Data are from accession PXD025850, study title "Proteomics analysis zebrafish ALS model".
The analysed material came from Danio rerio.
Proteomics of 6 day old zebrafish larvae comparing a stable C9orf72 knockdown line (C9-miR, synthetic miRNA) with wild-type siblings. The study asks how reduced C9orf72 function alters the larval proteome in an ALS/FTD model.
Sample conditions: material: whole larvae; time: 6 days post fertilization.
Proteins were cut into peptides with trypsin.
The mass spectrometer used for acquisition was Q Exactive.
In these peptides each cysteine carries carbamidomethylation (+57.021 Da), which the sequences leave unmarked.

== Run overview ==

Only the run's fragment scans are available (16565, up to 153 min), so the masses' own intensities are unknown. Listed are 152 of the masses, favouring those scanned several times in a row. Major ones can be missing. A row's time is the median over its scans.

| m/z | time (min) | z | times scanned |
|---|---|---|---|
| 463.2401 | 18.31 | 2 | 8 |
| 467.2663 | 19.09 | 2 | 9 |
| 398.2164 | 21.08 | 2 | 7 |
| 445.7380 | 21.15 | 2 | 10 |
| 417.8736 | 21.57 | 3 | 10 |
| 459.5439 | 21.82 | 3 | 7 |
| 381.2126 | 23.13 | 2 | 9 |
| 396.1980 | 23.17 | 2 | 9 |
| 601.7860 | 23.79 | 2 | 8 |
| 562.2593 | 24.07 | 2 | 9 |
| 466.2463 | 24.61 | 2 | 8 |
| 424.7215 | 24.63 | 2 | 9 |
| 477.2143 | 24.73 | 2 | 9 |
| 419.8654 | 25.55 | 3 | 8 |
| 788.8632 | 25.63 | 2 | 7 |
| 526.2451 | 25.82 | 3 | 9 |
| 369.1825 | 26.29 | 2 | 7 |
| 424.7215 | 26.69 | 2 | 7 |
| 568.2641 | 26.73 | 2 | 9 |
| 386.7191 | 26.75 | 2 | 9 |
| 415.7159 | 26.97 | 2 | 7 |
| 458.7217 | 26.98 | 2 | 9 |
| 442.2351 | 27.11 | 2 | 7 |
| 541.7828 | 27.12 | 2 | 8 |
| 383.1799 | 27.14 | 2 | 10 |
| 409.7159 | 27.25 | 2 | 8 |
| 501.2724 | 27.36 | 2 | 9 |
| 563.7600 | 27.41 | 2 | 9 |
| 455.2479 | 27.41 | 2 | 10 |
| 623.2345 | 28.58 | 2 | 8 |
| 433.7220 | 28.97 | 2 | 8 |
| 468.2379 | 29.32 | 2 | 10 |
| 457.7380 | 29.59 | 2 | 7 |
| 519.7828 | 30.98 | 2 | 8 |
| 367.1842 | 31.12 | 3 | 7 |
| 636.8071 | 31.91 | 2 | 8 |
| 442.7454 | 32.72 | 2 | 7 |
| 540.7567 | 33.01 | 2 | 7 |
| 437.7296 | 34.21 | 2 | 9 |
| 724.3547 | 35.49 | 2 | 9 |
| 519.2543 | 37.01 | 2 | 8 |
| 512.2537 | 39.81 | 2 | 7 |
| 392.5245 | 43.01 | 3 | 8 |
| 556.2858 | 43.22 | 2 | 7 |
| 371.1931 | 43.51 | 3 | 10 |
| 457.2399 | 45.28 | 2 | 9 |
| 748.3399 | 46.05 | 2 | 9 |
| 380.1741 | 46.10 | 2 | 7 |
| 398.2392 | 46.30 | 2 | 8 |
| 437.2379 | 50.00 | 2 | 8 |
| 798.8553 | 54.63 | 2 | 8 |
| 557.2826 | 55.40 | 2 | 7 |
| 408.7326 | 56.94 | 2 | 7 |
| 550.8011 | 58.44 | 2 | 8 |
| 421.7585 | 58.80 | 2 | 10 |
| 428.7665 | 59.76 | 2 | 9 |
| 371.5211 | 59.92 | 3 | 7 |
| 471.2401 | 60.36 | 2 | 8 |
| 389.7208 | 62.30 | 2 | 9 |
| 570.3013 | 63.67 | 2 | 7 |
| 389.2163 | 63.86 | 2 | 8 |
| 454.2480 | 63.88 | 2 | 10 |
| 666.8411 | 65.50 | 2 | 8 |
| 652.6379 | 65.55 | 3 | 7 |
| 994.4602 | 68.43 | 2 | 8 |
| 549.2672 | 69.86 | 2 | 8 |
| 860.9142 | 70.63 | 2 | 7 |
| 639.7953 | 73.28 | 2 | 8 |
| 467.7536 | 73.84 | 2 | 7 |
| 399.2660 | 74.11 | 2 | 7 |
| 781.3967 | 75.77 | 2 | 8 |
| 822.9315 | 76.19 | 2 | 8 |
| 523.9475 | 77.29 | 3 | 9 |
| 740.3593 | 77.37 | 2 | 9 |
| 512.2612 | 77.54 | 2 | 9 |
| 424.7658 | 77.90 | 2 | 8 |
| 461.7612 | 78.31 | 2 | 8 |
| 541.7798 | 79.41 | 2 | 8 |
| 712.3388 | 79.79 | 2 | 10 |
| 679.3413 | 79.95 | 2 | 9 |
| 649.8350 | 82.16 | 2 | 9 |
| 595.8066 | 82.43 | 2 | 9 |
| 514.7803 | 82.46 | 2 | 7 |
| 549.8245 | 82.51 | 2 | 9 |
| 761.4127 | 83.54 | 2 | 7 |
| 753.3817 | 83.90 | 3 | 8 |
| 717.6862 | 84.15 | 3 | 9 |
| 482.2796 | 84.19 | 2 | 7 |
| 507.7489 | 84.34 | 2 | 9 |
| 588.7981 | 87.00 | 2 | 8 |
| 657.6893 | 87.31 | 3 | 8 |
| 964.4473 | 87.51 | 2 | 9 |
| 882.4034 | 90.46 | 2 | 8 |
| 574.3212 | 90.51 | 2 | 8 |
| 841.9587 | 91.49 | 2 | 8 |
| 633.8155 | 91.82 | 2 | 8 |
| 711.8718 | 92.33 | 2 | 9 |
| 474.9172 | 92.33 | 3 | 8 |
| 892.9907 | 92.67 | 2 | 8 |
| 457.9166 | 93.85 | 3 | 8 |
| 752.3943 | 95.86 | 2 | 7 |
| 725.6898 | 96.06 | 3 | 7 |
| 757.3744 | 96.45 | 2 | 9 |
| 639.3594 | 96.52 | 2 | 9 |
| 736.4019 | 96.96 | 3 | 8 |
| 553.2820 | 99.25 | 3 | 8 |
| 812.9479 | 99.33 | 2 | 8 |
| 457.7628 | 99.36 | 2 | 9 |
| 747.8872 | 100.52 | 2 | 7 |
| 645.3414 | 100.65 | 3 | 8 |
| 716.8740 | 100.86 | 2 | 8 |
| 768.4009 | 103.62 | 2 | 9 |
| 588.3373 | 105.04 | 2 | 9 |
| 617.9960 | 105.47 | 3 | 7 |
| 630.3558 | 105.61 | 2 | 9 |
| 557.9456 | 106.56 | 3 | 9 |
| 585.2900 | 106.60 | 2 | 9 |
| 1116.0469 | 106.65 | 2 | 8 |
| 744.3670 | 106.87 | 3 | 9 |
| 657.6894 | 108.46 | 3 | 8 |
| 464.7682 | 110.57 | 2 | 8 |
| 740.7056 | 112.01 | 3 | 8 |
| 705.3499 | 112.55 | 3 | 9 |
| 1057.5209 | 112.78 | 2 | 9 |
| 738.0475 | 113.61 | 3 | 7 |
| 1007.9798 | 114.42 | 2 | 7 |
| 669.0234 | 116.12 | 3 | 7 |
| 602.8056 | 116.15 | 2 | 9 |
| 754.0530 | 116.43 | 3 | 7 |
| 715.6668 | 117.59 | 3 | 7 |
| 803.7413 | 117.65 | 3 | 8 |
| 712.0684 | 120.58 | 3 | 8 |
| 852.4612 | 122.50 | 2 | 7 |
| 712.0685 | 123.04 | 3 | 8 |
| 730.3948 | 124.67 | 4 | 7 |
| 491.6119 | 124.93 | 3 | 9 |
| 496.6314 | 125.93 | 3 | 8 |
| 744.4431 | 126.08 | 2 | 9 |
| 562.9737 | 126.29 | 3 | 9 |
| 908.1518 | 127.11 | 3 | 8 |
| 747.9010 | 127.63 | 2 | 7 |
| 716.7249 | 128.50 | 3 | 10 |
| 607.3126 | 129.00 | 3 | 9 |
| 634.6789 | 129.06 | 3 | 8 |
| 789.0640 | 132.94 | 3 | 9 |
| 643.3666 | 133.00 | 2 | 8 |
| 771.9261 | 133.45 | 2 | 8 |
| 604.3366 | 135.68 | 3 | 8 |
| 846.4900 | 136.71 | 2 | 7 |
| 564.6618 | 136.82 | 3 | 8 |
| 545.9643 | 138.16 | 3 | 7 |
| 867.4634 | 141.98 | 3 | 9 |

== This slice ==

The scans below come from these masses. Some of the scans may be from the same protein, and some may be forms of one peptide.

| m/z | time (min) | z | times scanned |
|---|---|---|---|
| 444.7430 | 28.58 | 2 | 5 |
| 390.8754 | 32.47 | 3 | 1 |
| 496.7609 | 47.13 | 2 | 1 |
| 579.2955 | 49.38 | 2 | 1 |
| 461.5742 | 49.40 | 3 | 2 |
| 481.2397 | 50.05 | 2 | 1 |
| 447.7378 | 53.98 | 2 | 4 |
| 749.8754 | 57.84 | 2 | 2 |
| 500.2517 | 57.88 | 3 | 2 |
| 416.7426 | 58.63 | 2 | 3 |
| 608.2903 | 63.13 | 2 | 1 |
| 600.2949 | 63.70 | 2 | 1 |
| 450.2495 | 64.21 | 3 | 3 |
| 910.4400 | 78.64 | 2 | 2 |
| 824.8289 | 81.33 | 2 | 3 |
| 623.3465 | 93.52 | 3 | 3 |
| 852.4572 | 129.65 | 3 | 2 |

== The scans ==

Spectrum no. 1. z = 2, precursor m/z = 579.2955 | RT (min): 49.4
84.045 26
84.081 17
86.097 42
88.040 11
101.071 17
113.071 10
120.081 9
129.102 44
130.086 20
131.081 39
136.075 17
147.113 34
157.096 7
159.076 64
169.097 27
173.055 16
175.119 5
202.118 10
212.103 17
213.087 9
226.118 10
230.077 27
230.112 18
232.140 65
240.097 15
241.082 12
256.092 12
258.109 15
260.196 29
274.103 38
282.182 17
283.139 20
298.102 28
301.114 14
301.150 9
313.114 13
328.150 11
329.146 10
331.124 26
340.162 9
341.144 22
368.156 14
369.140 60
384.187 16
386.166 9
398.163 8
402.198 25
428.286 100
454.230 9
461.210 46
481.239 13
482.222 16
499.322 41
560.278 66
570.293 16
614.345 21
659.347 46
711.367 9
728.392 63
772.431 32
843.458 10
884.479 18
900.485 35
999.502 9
Fragment assignments:
- 84.045: imm(E-H2O)
- 86.097: imm(L/I)
- 88.040: imm(D)
- 101.071: a1
- 175.119: y1
- 230.077: internal GGD
- 230.112: a2
- 232.140: y2
- 240.097: b2-H2O
- 241.082: b2-NH3
- 258.109: b2
- 298.102: b3-NH3
- 329.146: internal VGGD
- 368.156: b4-H2O
- 369.140: b4-NH3
- 386.166: b4
- 461.210: y5
- 481.239: b5-H2O
- 482.222: b5-NH3
- 560.278: y6
- 570.293: parent-H2O²⁺
- 659.347: y7
- 772.431: y8
- 900.485: y10
Sequences that fit:
* QEGALVVGGDGR, high
From: Phosphoglucomutase-1 (pgm1, Q7SXW7)

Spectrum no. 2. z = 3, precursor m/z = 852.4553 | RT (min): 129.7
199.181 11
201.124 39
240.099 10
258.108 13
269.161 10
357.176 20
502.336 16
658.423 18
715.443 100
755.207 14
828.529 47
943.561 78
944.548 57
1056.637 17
Fragment assignments:
- 201.124: b2
- 240.099: internal EQ-H2O
- 258.108: internal EQ
- 357.176: b4-H2O
- 502.336: y4
- 658.423: y6
- 715.443: y7
- 828.529: y8
- 943.561: y9
- 1056.637: y10
Sequences that fit:
* TVSSPGVTVEDAVEQIDIGGVTLLR, high
From: Bifunctional purine biosynthesis protein ATIC (atic, B3DKL0)

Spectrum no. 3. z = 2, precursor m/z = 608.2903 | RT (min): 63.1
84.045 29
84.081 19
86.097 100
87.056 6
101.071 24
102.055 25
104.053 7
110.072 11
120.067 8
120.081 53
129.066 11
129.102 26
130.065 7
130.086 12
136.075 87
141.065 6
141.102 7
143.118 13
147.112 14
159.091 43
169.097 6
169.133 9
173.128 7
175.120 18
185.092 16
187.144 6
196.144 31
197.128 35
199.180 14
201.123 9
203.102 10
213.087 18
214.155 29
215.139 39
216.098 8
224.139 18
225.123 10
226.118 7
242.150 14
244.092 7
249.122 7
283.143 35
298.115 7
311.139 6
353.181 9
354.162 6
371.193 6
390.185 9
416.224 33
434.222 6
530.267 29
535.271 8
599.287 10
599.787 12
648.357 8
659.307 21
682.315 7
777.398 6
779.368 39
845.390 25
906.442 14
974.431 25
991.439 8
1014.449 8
Fragment assignments:
- 84.045: imm(E-H2O)
- 86.097: imm(L/I)
- 87.056: imm(N)
- 101.071: a1
- 102.055: imm(E)
- 159.091: imm(W)
- 175.120: y1
- 214.155: a2
- 224.139: b2-H2O
- 225.123: b2-NH3
- 242.150: b2
- 353.181: b3-H2O
- 354.162: b3-NH3
- 371.193: b3
- 416.224: y4
- 530.267: y5
- 599.287: parent-H2O²⁺
- 599.787: parent-H2O²⁺+i
- 659.307: y6
- 845.390: y7
- 974.431: y8
Sequences that fit:
* QLEWENPSGR, very high
From: Glycogen debranching enzyme isoform X2 (aglb, A0AC58IRZ6)

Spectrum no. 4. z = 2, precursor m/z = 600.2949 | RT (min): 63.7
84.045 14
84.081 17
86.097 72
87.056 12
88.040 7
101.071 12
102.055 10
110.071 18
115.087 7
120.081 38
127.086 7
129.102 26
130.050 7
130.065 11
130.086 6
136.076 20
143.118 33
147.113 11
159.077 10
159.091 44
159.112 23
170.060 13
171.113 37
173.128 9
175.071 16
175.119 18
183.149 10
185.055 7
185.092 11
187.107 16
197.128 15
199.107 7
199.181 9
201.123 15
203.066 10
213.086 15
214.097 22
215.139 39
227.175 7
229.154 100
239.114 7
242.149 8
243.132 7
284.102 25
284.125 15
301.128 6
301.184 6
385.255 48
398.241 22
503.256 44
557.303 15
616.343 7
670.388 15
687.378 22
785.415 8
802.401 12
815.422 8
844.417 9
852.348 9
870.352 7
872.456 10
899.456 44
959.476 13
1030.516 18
Fragment assignments:
- 86.097: imm(L/I)
- 87.056: imm(N)
- 88.040: imm(D)
- 159.091: imm(W)
- 175.119: y1
- 284.102: b2-NH3
- 284.125: internal PDA
- 301.128: b2
- 503.256: y5
- 616.343: y6
- 687.378: y7
- 802.401: y8
- 899.456: y9
Sequences that fit:
* WNPDALPSSGR, very high
From: Glycogen debranching enzyme isoform X2 (aglb, A0AC58IRZ6)

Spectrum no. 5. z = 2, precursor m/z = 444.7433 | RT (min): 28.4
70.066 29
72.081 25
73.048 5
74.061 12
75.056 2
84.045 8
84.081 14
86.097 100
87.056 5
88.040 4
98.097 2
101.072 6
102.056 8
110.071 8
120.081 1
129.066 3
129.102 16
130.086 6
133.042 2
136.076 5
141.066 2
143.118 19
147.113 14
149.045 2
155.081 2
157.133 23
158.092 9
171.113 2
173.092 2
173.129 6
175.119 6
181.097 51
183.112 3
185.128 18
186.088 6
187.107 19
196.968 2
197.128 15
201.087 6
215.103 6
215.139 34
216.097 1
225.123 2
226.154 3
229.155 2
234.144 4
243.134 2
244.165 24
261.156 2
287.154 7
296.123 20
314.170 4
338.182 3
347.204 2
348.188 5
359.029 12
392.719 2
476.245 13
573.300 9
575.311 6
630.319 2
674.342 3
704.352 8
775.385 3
Fragment assignments:
- 72.081: imm(V)
- 84.045: imm(E-H2O)
- 84.081: imm(K-NH3)
- 86.097: imm(L/I)
- 102.056: imm(E)
- 129.102: y1-H2O
- 130.086: y1-NH3
- 147.113: y1
- 157.133: a2
- 185.128: b2
- 186.088: internal GAG
- 234.144: y2
- 314.170: b3
- 348.188: y4
- 476.245: y6
- 575.311: y7
- 704.352: y8
Sequences that fit:
* IAEVGAGGSK, very high
From: Transcriptional regulator protein Pur-beta (purb, Q6PHK6)

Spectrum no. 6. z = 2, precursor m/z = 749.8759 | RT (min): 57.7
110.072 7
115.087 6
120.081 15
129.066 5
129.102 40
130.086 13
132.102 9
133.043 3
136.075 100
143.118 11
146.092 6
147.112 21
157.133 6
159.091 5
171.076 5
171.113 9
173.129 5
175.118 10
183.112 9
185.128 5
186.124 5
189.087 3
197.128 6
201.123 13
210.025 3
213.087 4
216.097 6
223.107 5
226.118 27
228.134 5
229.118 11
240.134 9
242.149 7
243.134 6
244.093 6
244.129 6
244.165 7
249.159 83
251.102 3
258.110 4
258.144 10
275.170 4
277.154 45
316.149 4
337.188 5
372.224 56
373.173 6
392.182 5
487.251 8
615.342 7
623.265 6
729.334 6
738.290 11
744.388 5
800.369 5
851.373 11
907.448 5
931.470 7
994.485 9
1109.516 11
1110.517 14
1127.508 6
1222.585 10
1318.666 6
Fragment assignments:
- 129.102: y1-H2O
- 130.086: y1-NH3
- 136.075: imm(Y)
- 147.112: y1
- 201.123: internal ID-CO
- 213.087: internal DP
- 223.107: internal SY-CO
- 226.118: internal PQ
- 229.118: internal ID
- 244.129: internal KD
- 249.159: a2
- 251.102: internal SY
- 258.144: y2-NH3
- 275.170: y2
- 277.154: b2
- 316.149: internal IDS
- 372.224: y3
- 373.173: internal EKD
- 392.182: internal YID
- 487.251: y4
- 615.342: y5
- 744.388: y6
- 907.448: y7
- 994.485: y8
- 1109.516: y9
- 1110.517: y9+i
- 1127.508: b9
- 1222.585: y10
Sequences that fit:
* LYIDSYEKDPQK, very high
From: Phosphoglucomutase-1 (pgm1, Q7SXW7)

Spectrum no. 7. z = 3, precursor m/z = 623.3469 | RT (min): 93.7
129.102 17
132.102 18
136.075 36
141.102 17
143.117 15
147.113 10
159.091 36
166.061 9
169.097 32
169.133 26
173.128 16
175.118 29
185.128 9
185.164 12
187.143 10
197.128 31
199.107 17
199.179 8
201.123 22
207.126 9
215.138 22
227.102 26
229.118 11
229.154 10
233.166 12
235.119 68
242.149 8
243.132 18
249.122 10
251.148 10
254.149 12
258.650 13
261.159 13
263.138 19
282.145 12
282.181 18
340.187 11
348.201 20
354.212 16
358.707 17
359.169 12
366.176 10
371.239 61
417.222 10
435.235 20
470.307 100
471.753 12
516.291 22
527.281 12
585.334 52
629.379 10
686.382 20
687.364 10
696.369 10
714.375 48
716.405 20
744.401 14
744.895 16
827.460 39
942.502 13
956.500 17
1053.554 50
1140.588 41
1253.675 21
Fragment assignments:
- 141.102: internal PA-CO
- 169.097: internal PA
- 169.133: a2
- 173.128: internal LS-CO
- 175.118: y1
- 185.128: internal AL
- 197.128: b2
- 199.107: internal PE-CO
- 201.123: internal LS
- 207.126: internal PH-CO
- 215.138: internal EL-CO
- 227.102: internal PE
- 235.119: internal PH
- 243.132: internal EL
- 251.148: internal HL
- 282.181: internal PAL
- 340.187: internal PEL
- 348.201: internal LPH
- 354.212: y3-NH3
- 371.239: y3
- 435.235: internal PHLS
- 470.307: y4
- 516.291: internal PALPH
- 527.281: y9²⁺
- 585.334: y5
- 629.379: internal PALPHL
- 696.369: y6-H2O
- 714.375: y6
- 744.401: y13²⁺
- 827.460: y7
- 956.500: y8
- 1053.554: y9
- 1140.588: y10
- 1253.675: y11
Sequences that fit:
* VPALPHLSPELEDVPVR, very high
From: Glycogen debranching enzyme isoform X2 (aglb, A0AC58IRZ6)

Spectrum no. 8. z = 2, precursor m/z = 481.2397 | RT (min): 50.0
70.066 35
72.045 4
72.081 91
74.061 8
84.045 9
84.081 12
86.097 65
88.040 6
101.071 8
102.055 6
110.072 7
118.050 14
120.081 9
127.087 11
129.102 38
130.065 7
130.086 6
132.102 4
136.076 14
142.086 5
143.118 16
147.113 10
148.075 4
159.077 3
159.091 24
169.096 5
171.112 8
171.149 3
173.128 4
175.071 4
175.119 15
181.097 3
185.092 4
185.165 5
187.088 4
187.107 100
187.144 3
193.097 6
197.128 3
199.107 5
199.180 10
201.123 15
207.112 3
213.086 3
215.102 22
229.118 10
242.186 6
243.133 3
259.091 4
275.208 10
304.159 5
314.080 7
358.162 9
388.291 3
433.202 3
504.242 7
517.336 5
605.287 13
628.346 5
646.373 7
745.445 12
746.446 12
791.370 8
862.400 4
Fragment assignments:
- 72.081: imm(V)
- 74.061: imm(T)
- 84.045: imm(E-H2O)
- 102.055: imm(E)
- 143.118: a2
- 159.091: imm(W)
- 171.112: b2
- 175.119: y1
- 304.159: y2
- 433.202: y3
- 504.242: y4
- 605.287: y5
- 791.370: y6
- 862.400: y7
Sequences that fit:
* VAWTAEER, very high
From: Embryonic globin beta e2 (hbbe2, Q7T1B0)

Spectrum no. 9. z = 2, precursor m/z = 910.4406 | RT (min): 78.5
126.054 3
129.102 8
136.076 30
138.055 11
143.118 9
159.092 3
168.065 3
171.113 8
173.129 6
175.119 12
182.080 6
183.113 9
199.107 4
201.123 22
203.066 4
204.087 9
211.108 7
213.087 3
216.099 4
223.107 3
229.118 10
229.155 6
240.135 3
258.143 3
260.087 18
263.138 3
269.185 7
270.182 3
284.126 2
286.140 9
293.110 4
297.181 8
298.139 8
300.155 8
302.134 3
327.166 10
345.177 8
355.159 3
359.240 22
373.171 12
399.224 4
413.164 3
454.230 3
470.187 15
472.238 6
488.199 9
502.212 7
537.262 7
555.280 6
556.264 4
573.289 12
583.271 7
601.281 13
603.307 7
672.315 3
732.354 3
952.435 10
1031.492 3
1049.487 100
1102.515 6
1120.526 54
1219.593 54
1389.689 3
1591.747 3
Fragment assignments:
- 136.076: imm(Y)
- 143.118: internal GI-CO
- 171.113: internal GI
- 175.119: y1
- 201.123: a2
- 203.066: internal SD
- 211.108: b2-H2O
- 229.118: b2
- 260.087: internal SDG
- 270.182: internal GIV
- 284.126: internal VSD-H2O
- 286.140: internal DGI
- 293.110: internal YE
- 298.139: b3-H2O
- 300.155: internal DAL
- 302.134: internal VSD
- 359.240: y3
- 373.171: internal SDGI
- 413.164: b4-H2O
- 470.187: b5-H2O
- 488.199: b5
- 573.289: a6
- 583.271: b6-H2O
- 601.281: b6
- 603.307: y5
- 732.354: y6
- 952.435: y8
- 1049.487: y9
- 1102.515: y10-H2O
- 1120.526: y10
- 1219.593: y11
- 1389.689: y13
- 1591.747: y15
Sequences that fit:
* EVSDGIVAPGYEEDALR, very high
From: Bifunctional purine biosynthesis protein ATIC (atic, B3DKL0)

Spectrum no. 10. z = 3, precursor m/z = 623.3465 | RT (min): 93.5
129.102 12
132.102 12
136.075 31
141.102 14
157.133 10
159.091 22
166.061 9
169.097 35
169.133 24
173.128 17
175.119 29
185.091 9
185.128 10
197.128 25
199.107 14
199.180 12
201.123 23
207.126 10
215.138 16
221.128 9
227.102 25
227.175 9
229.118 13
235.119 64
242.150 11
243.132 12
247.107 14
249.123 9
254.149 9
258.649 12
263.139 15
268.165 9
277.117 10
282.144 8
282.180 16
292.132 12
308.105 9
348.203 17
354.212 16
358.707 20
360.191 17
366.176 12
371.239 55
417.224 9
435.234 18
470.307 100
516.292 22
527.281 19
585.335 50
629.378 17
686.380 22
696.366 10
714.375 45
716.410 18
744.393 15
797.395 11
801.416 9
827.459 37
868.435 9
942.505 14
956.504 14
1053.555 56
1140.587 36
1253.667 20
Same precursor as scan 7 and at about the same time. Recurring here: scan 7's y6, y7, y8, y9, y9²⁺, y10, y11 and y13²⁺.
Fragment assignments:
- 141.102: internal PA-CO
- 157.133: internal AL-CO
- 169.097: internal PA
- 169.133: a2
- 173.128: internal LS-CO
- 175.119: y1
- 185.091: internal SP
- 185.128: internal AL
- 197.128: b2
- 199.107: internal PE-CO
- 201.123: internal LS
- 215.138: internal EL-CO
- 227.102: internal PE
- 235.119: internal PH
- 243.132: internal EL
- 268.165: b3
- 282.180: internal PAL
- 348.203: internal LPH
- 354.212: y3-NH3
- 371.239: y3
- 435.234: internal PHLS
- 470.307: y4
- 516.292: internal PALPH
- 527.281: y9²⁺
- 585.335: y5
- 629.378: internal PALPHL
- 696.366: y6-H2O
- 714.375: y6
- 744.393: y13²⁺
- 827.459: y7
- 956.504: y8
- 1053.555: y9
- 1140.587: y10
- 1253.667: y11
Sequences that fit:
* VPALPHLSPELEDVPVR, very high
From: Glycogen debranching enzyme isoform X2 (aglb, A0AC58IRZ6)

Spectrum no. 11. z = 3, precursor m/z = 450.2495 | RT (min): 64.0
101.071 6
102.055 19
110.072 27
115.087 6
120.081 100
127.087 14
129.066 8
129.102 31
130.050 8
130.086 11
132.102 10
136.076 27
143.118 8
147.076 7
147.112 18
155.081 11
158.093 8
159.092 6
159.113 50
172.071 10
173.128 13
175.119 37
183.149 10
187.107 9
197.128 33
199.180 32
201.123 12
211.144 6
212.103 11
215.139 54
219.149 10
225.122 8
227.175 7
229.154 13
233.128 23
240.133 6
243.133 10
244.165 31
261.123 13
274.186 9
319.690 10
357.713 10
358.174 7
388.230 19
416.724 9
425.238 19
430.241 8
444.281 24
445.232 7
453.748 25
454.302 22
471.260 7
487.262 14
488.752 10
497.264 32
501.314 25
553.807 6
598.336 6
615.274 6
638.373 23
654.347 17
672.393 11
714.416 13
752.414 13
Fragment assignments:
- 102.055: a1
- 110.072: imm(H)
- 158.093: y1-NH3
- 175.119: y1
- 215.139: a2
- 225.122: b2-H2O
- 243.133: b2
- 274.186: y2
- 319.690: y5²⁺
- 388.230: y3
- 416.724: y7-NH3²⁺
- 425.238: y7²⁺
- 445.232: y8-NH3²⁺
- 453.748: y8²⁺
- 488.752: y9-NH3²⁺
- 497.264: y9²⁺
- 501.314: y4
- 553.807: y10²⁺
- 638.373: y5
- 752.414: y6
Sequences that fit:
* ELLSGPNHINVR, very high
From: Phosphoglucomutase-1 (pgm1, Q7SXW7)

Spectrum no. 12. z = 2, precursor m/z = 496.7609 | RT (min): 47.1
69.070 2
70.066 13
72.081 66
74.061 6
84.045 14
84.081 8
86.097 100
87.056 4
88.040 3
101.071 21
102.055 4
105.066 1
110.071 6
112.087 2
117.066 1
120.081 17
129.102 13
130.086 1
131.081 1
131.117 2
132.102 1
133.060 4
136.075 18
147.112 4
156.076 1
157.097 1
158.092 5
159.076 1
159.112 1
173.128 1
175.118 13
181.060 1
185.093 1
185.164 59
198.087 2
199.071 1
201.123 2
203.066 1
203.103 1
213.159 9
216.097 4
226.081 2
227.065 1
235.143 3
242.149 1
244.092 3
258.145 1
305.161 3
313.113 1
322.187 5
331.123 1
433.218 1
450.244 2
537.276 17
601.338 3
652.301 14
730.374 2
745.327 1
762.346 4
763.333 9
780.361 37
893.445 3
Fragment assignments:
- 72.081: imm(V)
- 84.045: imm(Q-NH3)
- 86.097: imm(L/I)
- 88.040: imm(D)
- 101.071: imm(Q)
- 112.087: imm(R-NH3)
- 120.081: imm(F)
- 158.092: y1-NH3
- 175.118: y1
- 185.164: a2
- 198.087: internal SQ-H2O
- 203.066: internal DS
- 213.159: b2
- 216.097: internal SQ
- 242.149: internal IQ
- 244.092: internal QD
- 305.161: y2-NH3
- 313.113: internal QDS-H2O
- 322.187: y2
- 331.123: internal QDS
- 433.218: y3-NH3
- 450.244: y3
- 537.276: y4
- 652.301: y5
- 762.346: y6-H2O
- 763.333: y6-NH3
- 780.361: y6
- 893.445: y7
Sequences that fit:
* VIQDSQFR, very high
From: Glycogen debranching enzyme isoform X2 (aglb, A0AC58IRZ6)

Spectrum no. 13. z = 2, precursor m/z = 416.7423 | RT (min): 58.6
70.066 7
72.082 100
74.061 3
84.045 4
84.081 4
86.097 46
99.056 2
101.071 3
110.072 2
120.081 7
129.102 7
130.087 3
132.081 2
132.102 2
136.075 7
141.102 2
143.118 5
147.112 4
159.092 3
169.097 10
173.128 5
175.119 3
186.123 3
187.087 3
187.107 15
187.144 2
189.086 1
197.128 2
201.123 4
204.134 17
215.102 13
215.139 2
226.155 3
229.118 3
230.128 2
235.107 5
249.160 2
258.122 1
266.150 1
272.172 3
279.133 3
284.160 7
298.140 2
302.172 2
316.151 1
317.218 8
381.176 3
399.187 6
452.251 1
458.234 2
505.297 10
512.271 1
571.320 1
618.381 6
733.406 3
Fragment assignments:
- 72.082: imm(V)
- 74.061: imm(T)
- 84.081: imm(K-NH3)
- 86.097: imm(L/I)
- 129.102: y1-H2O
- 130.087: y1-NH3
- 147.112: y1
- 186.123: y2-H2O
- 187.107: a2
- 187.144: internal TI-CO
- 189.086: internal ST
- 197.128: internal TI-H2O
- 201.123: y4-NH3²⁺
- 204.134: y2
- 215.102: b2
- 215.139: internal TI
- 229.118: internal DL
- 284.160: internal LST-H2O
- 298.140: internal DLS-H2O
- 302.172: internal LST
- 316.151: internal DLS
- 317.218: y3
- 505.297: y5
- 618.381: y6
- 733.406: y7
Sequences that fit:
* VDLSTIGK, very high
From: Phosphoglucomutase-1 (pgm1, Q7SXW7)

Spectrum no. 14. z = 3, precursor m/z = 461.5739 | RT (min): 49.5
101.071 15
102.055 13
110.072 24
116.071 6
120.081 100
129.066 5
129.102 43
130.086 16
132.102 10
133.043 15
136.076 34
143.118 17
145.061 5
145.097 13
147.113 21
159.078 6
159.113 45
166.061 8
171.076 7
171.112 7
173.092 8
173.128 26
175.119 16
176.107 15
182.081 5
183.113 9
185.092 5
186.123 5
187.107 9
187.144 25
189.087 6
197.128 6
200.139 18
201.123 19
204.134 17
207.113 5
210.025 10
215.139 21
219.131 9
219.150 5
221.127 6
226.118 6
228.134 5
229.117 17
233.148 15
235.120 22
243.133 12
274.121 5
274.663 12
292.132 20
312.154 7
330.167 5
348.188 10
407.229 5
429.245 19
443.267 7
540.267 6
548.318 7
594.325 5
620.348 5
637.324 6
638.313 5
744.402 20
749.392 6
Fragment assignments:
- 101.071: imm(Q)
- 102.055: imm(E)
- 110.072: imm(H)
- 129.102: y1-H2O
- 130.086: y1-NH3
- 136.076: imm(Y)
- 147.113: y1
- 159.113: a2
- 186.123: y2-H2O
- 187.107: b2
- 204.134: y2
- 429.245: y4
Sequences that fit:
* SVPHYAAVEPQGK, high
From: NudC domain-containing protein 1 (nudcd1, Q503C8)

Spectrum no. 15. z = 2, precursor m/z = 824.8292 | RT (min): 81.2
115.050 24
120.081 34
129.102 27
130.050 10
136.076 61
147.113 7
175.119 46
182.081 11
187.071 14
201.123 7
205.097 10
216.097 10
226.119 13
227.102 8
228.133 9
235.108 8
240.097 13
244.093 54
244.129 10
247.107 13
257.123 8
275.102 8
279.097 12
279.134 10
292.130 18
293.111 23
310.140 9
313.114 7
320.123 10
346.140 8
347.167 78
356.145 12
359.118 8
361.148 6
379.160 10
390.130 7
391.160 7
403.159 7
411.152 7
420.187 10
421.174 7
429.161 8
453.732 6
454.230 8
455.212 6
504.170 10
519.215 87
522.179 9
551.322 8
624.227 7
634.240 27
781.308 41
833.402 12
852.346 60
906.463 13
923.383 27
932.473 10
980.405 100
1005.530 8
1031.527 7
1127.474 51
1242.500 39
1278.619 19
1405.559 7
Fragment assignments:
- 115.050: b2
- 120.081: imm(F)
- 136.076: imm(Y)
- 175.119: y1
- 187.071: internal GE
- 205.097: internal FG
- 216.097: a3
- 244.093: b3
- 275.102: internal EY-H2O
- 279.097: internal YD
- 293.111: internal EY
- 320.123: internal DFG
- 347.167: y3
- 391.160: internal DFGA
- 504.170: b5-H2O
- 519.215: y5
- 522.179: b5
- 634.240: y6
- 781.308: y7
- 852.346: y8
- 923.383: y9
- 980.405: y10
- 1127.474: y11
- 1242.500: y12
- 1405.559: y13
Sequences that fit:
* GGEYDFGAAFDGDGDR, very high
From: Phosphoglucomutase-1 (pgm1, Q7SXW7)

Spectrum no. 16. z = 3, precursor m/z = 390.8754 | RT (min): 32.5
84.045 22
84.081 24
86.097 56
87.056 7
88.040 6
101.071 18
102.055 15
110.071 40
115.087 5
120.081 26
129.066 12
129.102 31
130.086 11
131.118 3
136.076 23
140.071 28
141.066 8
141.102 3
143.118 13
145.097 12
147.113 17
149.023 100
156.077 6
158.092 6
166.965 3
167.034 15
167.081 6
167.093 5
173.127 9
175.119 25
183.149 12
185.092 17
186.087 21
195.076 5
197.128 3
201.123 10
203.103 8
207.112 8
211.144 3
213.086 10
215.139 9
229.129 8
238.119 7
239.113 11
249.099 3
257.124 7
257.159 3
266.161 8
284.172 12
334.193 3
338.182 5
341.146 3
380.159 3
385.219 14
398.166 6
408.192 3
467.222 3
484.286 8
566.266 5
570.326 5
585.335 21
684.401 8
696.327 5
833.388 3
Fragment assignments:
- 84.045: imm(E-H2O)
- 84.081: imm(K-NH3)
- 102.055: a1
- 110.071: imm(H)
- 129.102: y1-H2O
- 130.086: y1-NH3
- 147.113: y1
- 186.087: internal AGG
- 203.103: a2
- 213.086: b2-H2O
- 257.124: internal AGGA
- 266.161: y2-H2O
- 284.172: y2
- 334.193: y6-NH3²⁺
- 338.182: internal VTH
- 341.146: b4-H2O
- 385.219: y3
- 398.166: b5-H2O
- 484.286: y4
- 585.335: y5
- 684.401: y6
Sequences that fit:
* ETAGGAVTVTHK, very high
From: Transportin-3 (tnpo3, Q7ZW13)

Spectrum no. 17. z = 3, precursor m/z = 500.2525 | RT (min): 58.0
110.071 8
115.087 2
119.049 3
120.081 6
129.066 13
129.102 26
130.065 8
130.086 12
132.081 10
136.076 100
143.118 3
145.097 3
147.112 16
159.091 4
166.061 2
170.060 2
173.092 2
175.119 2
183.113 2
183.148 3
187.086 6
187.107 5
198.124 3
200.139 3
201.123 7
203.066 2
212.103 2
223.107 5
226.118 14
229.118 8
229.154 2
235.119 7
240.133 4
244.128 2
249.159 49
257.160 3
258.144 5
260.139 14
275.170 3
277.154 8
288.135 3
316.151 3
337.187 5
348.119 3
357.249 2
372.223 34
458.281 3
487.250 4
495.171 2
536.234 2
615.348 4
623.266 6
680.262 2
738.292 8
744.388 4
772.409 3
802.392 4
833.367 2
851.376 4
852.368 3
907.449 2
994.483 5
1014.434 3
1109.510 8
Same neutral mass as scan 6, at another charge and at about the same time. Shared peaks include scan 6's y2, y3, y4, y5, y6, y7, y8 and y9.
Fragment assignments:
- 129.102: y1-H2O
- 130.086: y1-NH3
- 136.076: imm(Y)
- 147.112: y1
- 198.124: internal PQ-CO
- 201.123: internal ID-CO
- 203.066: internal DS
- 226.118: internal PQ
- 229.118: internal ID
- 244.128: y4²⁺
- 249.159: a2
- 257.160: y2-H2O
- 258.144: y2-NH3
- 275.170: y2
- 277.154: b2
- 316.151: internal IDS
- 372.223: y3
- 487.250: y4
- 495.171: internal DSYE
- 536.234: internal YEKD
- 615.348: y5
- 744.388: y6
- 907.449: y7
- 994.483: y8
- 1109.510: y9
Sequences that fit:
* LYIDSYEKDPQK, very high
From: Phosphoglucomutase-1 (pgm1, Q7SXW7)

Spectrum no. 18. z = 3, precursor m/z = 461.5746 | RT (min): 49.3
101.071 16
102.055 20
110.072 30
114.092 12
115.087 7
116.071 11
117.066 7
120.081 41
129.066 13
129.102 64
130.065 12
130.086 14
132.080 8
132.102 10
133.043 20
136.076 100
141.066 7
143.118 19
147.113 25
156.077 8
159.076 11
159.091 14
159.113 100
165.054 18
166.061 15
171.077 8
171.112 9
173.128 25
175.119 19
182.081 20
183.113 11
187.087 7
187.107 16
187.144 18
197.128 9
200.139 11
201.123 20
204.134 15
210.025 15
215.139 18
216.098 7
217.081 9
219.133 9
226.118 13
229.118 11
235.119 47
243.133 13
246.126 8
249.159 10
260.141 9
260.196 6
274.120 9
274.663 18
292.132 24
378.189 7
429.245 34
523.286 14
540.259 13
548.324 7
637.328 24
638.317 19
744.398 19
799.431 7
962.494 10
Same precursor as scan 14 and at about the same time. Recurring here: that scan's b2, y1, y2 and y4.
Fragment assignments:
- 101.071: imm(Q)
- 102.055: imm(E)
- 110.072: imm(H)
- 129.102: y1-H2O
- 130.086: y1-NH3
- 136.076: imm(Y)
- 147.113: y1
- 159.113: a2
- 187.107: b2
- 204.134: y2
- 429.245: y4
- 540.259: internal PHYAA
- 799.431: y8
- 962.494: y9
Sequences that fit:
* SVPHYAAVEPQGK, very high
From: NudC domain-containing protein 1 (nudcd1, Q503C8)

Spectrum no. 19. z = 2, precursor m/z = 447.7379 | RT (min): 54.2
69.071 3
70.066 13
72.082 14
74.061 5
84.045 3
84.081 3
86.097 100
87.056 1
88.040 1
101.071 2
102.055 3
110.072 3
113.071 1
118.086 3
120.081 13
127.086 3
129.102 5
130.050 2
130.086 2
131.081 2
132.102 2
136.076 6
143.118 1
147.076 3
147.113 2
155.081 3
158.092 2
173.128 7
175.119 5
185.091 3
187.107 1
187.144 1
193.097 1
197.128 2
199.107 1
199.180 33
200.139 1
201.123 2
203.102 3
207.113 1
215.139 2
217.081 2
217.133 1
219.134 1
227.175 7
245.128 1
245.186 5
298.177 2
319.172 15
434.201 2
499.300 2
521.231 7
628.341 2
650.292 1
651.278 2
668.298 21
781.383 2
Fragment assignments:
- 86.097: imm(L/I)
- 88.040: imm(D)
- 120.081: imm(F)
- 158.092: y1-NH3
- 175.119: y1
- 199.180: a2
- 227.175: b2
- 319.172: y3
- 434.201: y4
- 521.231: y5
- 650.292: y6-H2O
- 651.278: y6-NH3
- 668.298: y6
- 781.383: y7
Sequences that fit:
* IIFSDGSR, very high
From: Phosphoglucomutase-1 (pgm1, Q7SXW7)

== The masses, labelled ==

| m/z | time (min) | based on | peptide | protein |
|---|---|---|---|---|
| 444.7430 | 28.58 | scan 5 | IAEVGAGGSK | purb |
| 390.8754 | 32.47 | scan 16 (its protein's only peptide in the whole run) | ETAGGAVTVTHK | tnpo3 (rests on one peptide) |
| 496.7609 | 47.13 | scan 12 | VIQDSQFR | aglb |
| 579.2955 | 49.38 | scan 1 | QEGALVVGGDGR | pgm1 |
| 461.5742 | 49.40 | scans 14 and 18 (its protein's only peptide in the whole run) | SVPHYAAVEPQGK | nudcd1 (rests on one peptide) |
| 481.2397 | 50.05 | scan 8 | VAWTAEER | hbbe2 |
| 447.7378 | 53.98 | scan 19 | IIFSDGSR | pgm1 |
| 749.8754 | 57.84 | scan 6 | LYIDSYEKDPQK | pgm1 |
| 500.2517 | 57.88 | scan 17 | LYIDSYEKDPQK | pgm1 |
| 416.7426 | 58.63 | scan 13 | VDLSTIGK | pgm1 |
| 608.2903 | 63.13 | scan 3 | QLEWENPSGR | aglb |
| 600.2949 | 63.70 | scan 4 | WNPDALPSSGR | aglb |
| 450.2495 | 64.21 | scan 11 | ELLSGPNHINVR | pgm1 |
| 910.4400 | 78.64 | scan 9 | EVSDGIVAPGYEEDALR | atic |
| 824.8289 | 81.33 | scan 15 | GGEYDFGAAFDGDGDR | pgm1 |
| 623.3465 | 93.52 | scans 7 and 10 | VPALPHLSPELEDVPVR | aglb |
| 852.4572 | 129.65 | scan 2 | TVSSPGVTVEDAVEQIDIGGVTLLR | atic |

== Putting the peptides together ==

- Scans 1, 6, 11, 13, 15, 17 and 19: 6 peptides of Phosphoglucomutase-1 (pgm1, Q7SXW7). These scans cover residues 53-64, 165-172, 209-220, 277-292, 491-498 and 515-526 of its 561 residues.
- Scans 2 and 9: 2 peptides of Bifunctional purine biosynthesis protein ATIC (atic, B3DKL0). These scans cover residues 108-132 and 335-351 of its 590 residues.
- Scans 3, 4, 7, 10 and 12: 4 peptides of Glycogen debranching enzyme isoform X2 (aglb, A0AC58IRZ6). These scans cover residues 96-105, 369-376, 714-724 and 1087-1103 of its 1568 residues.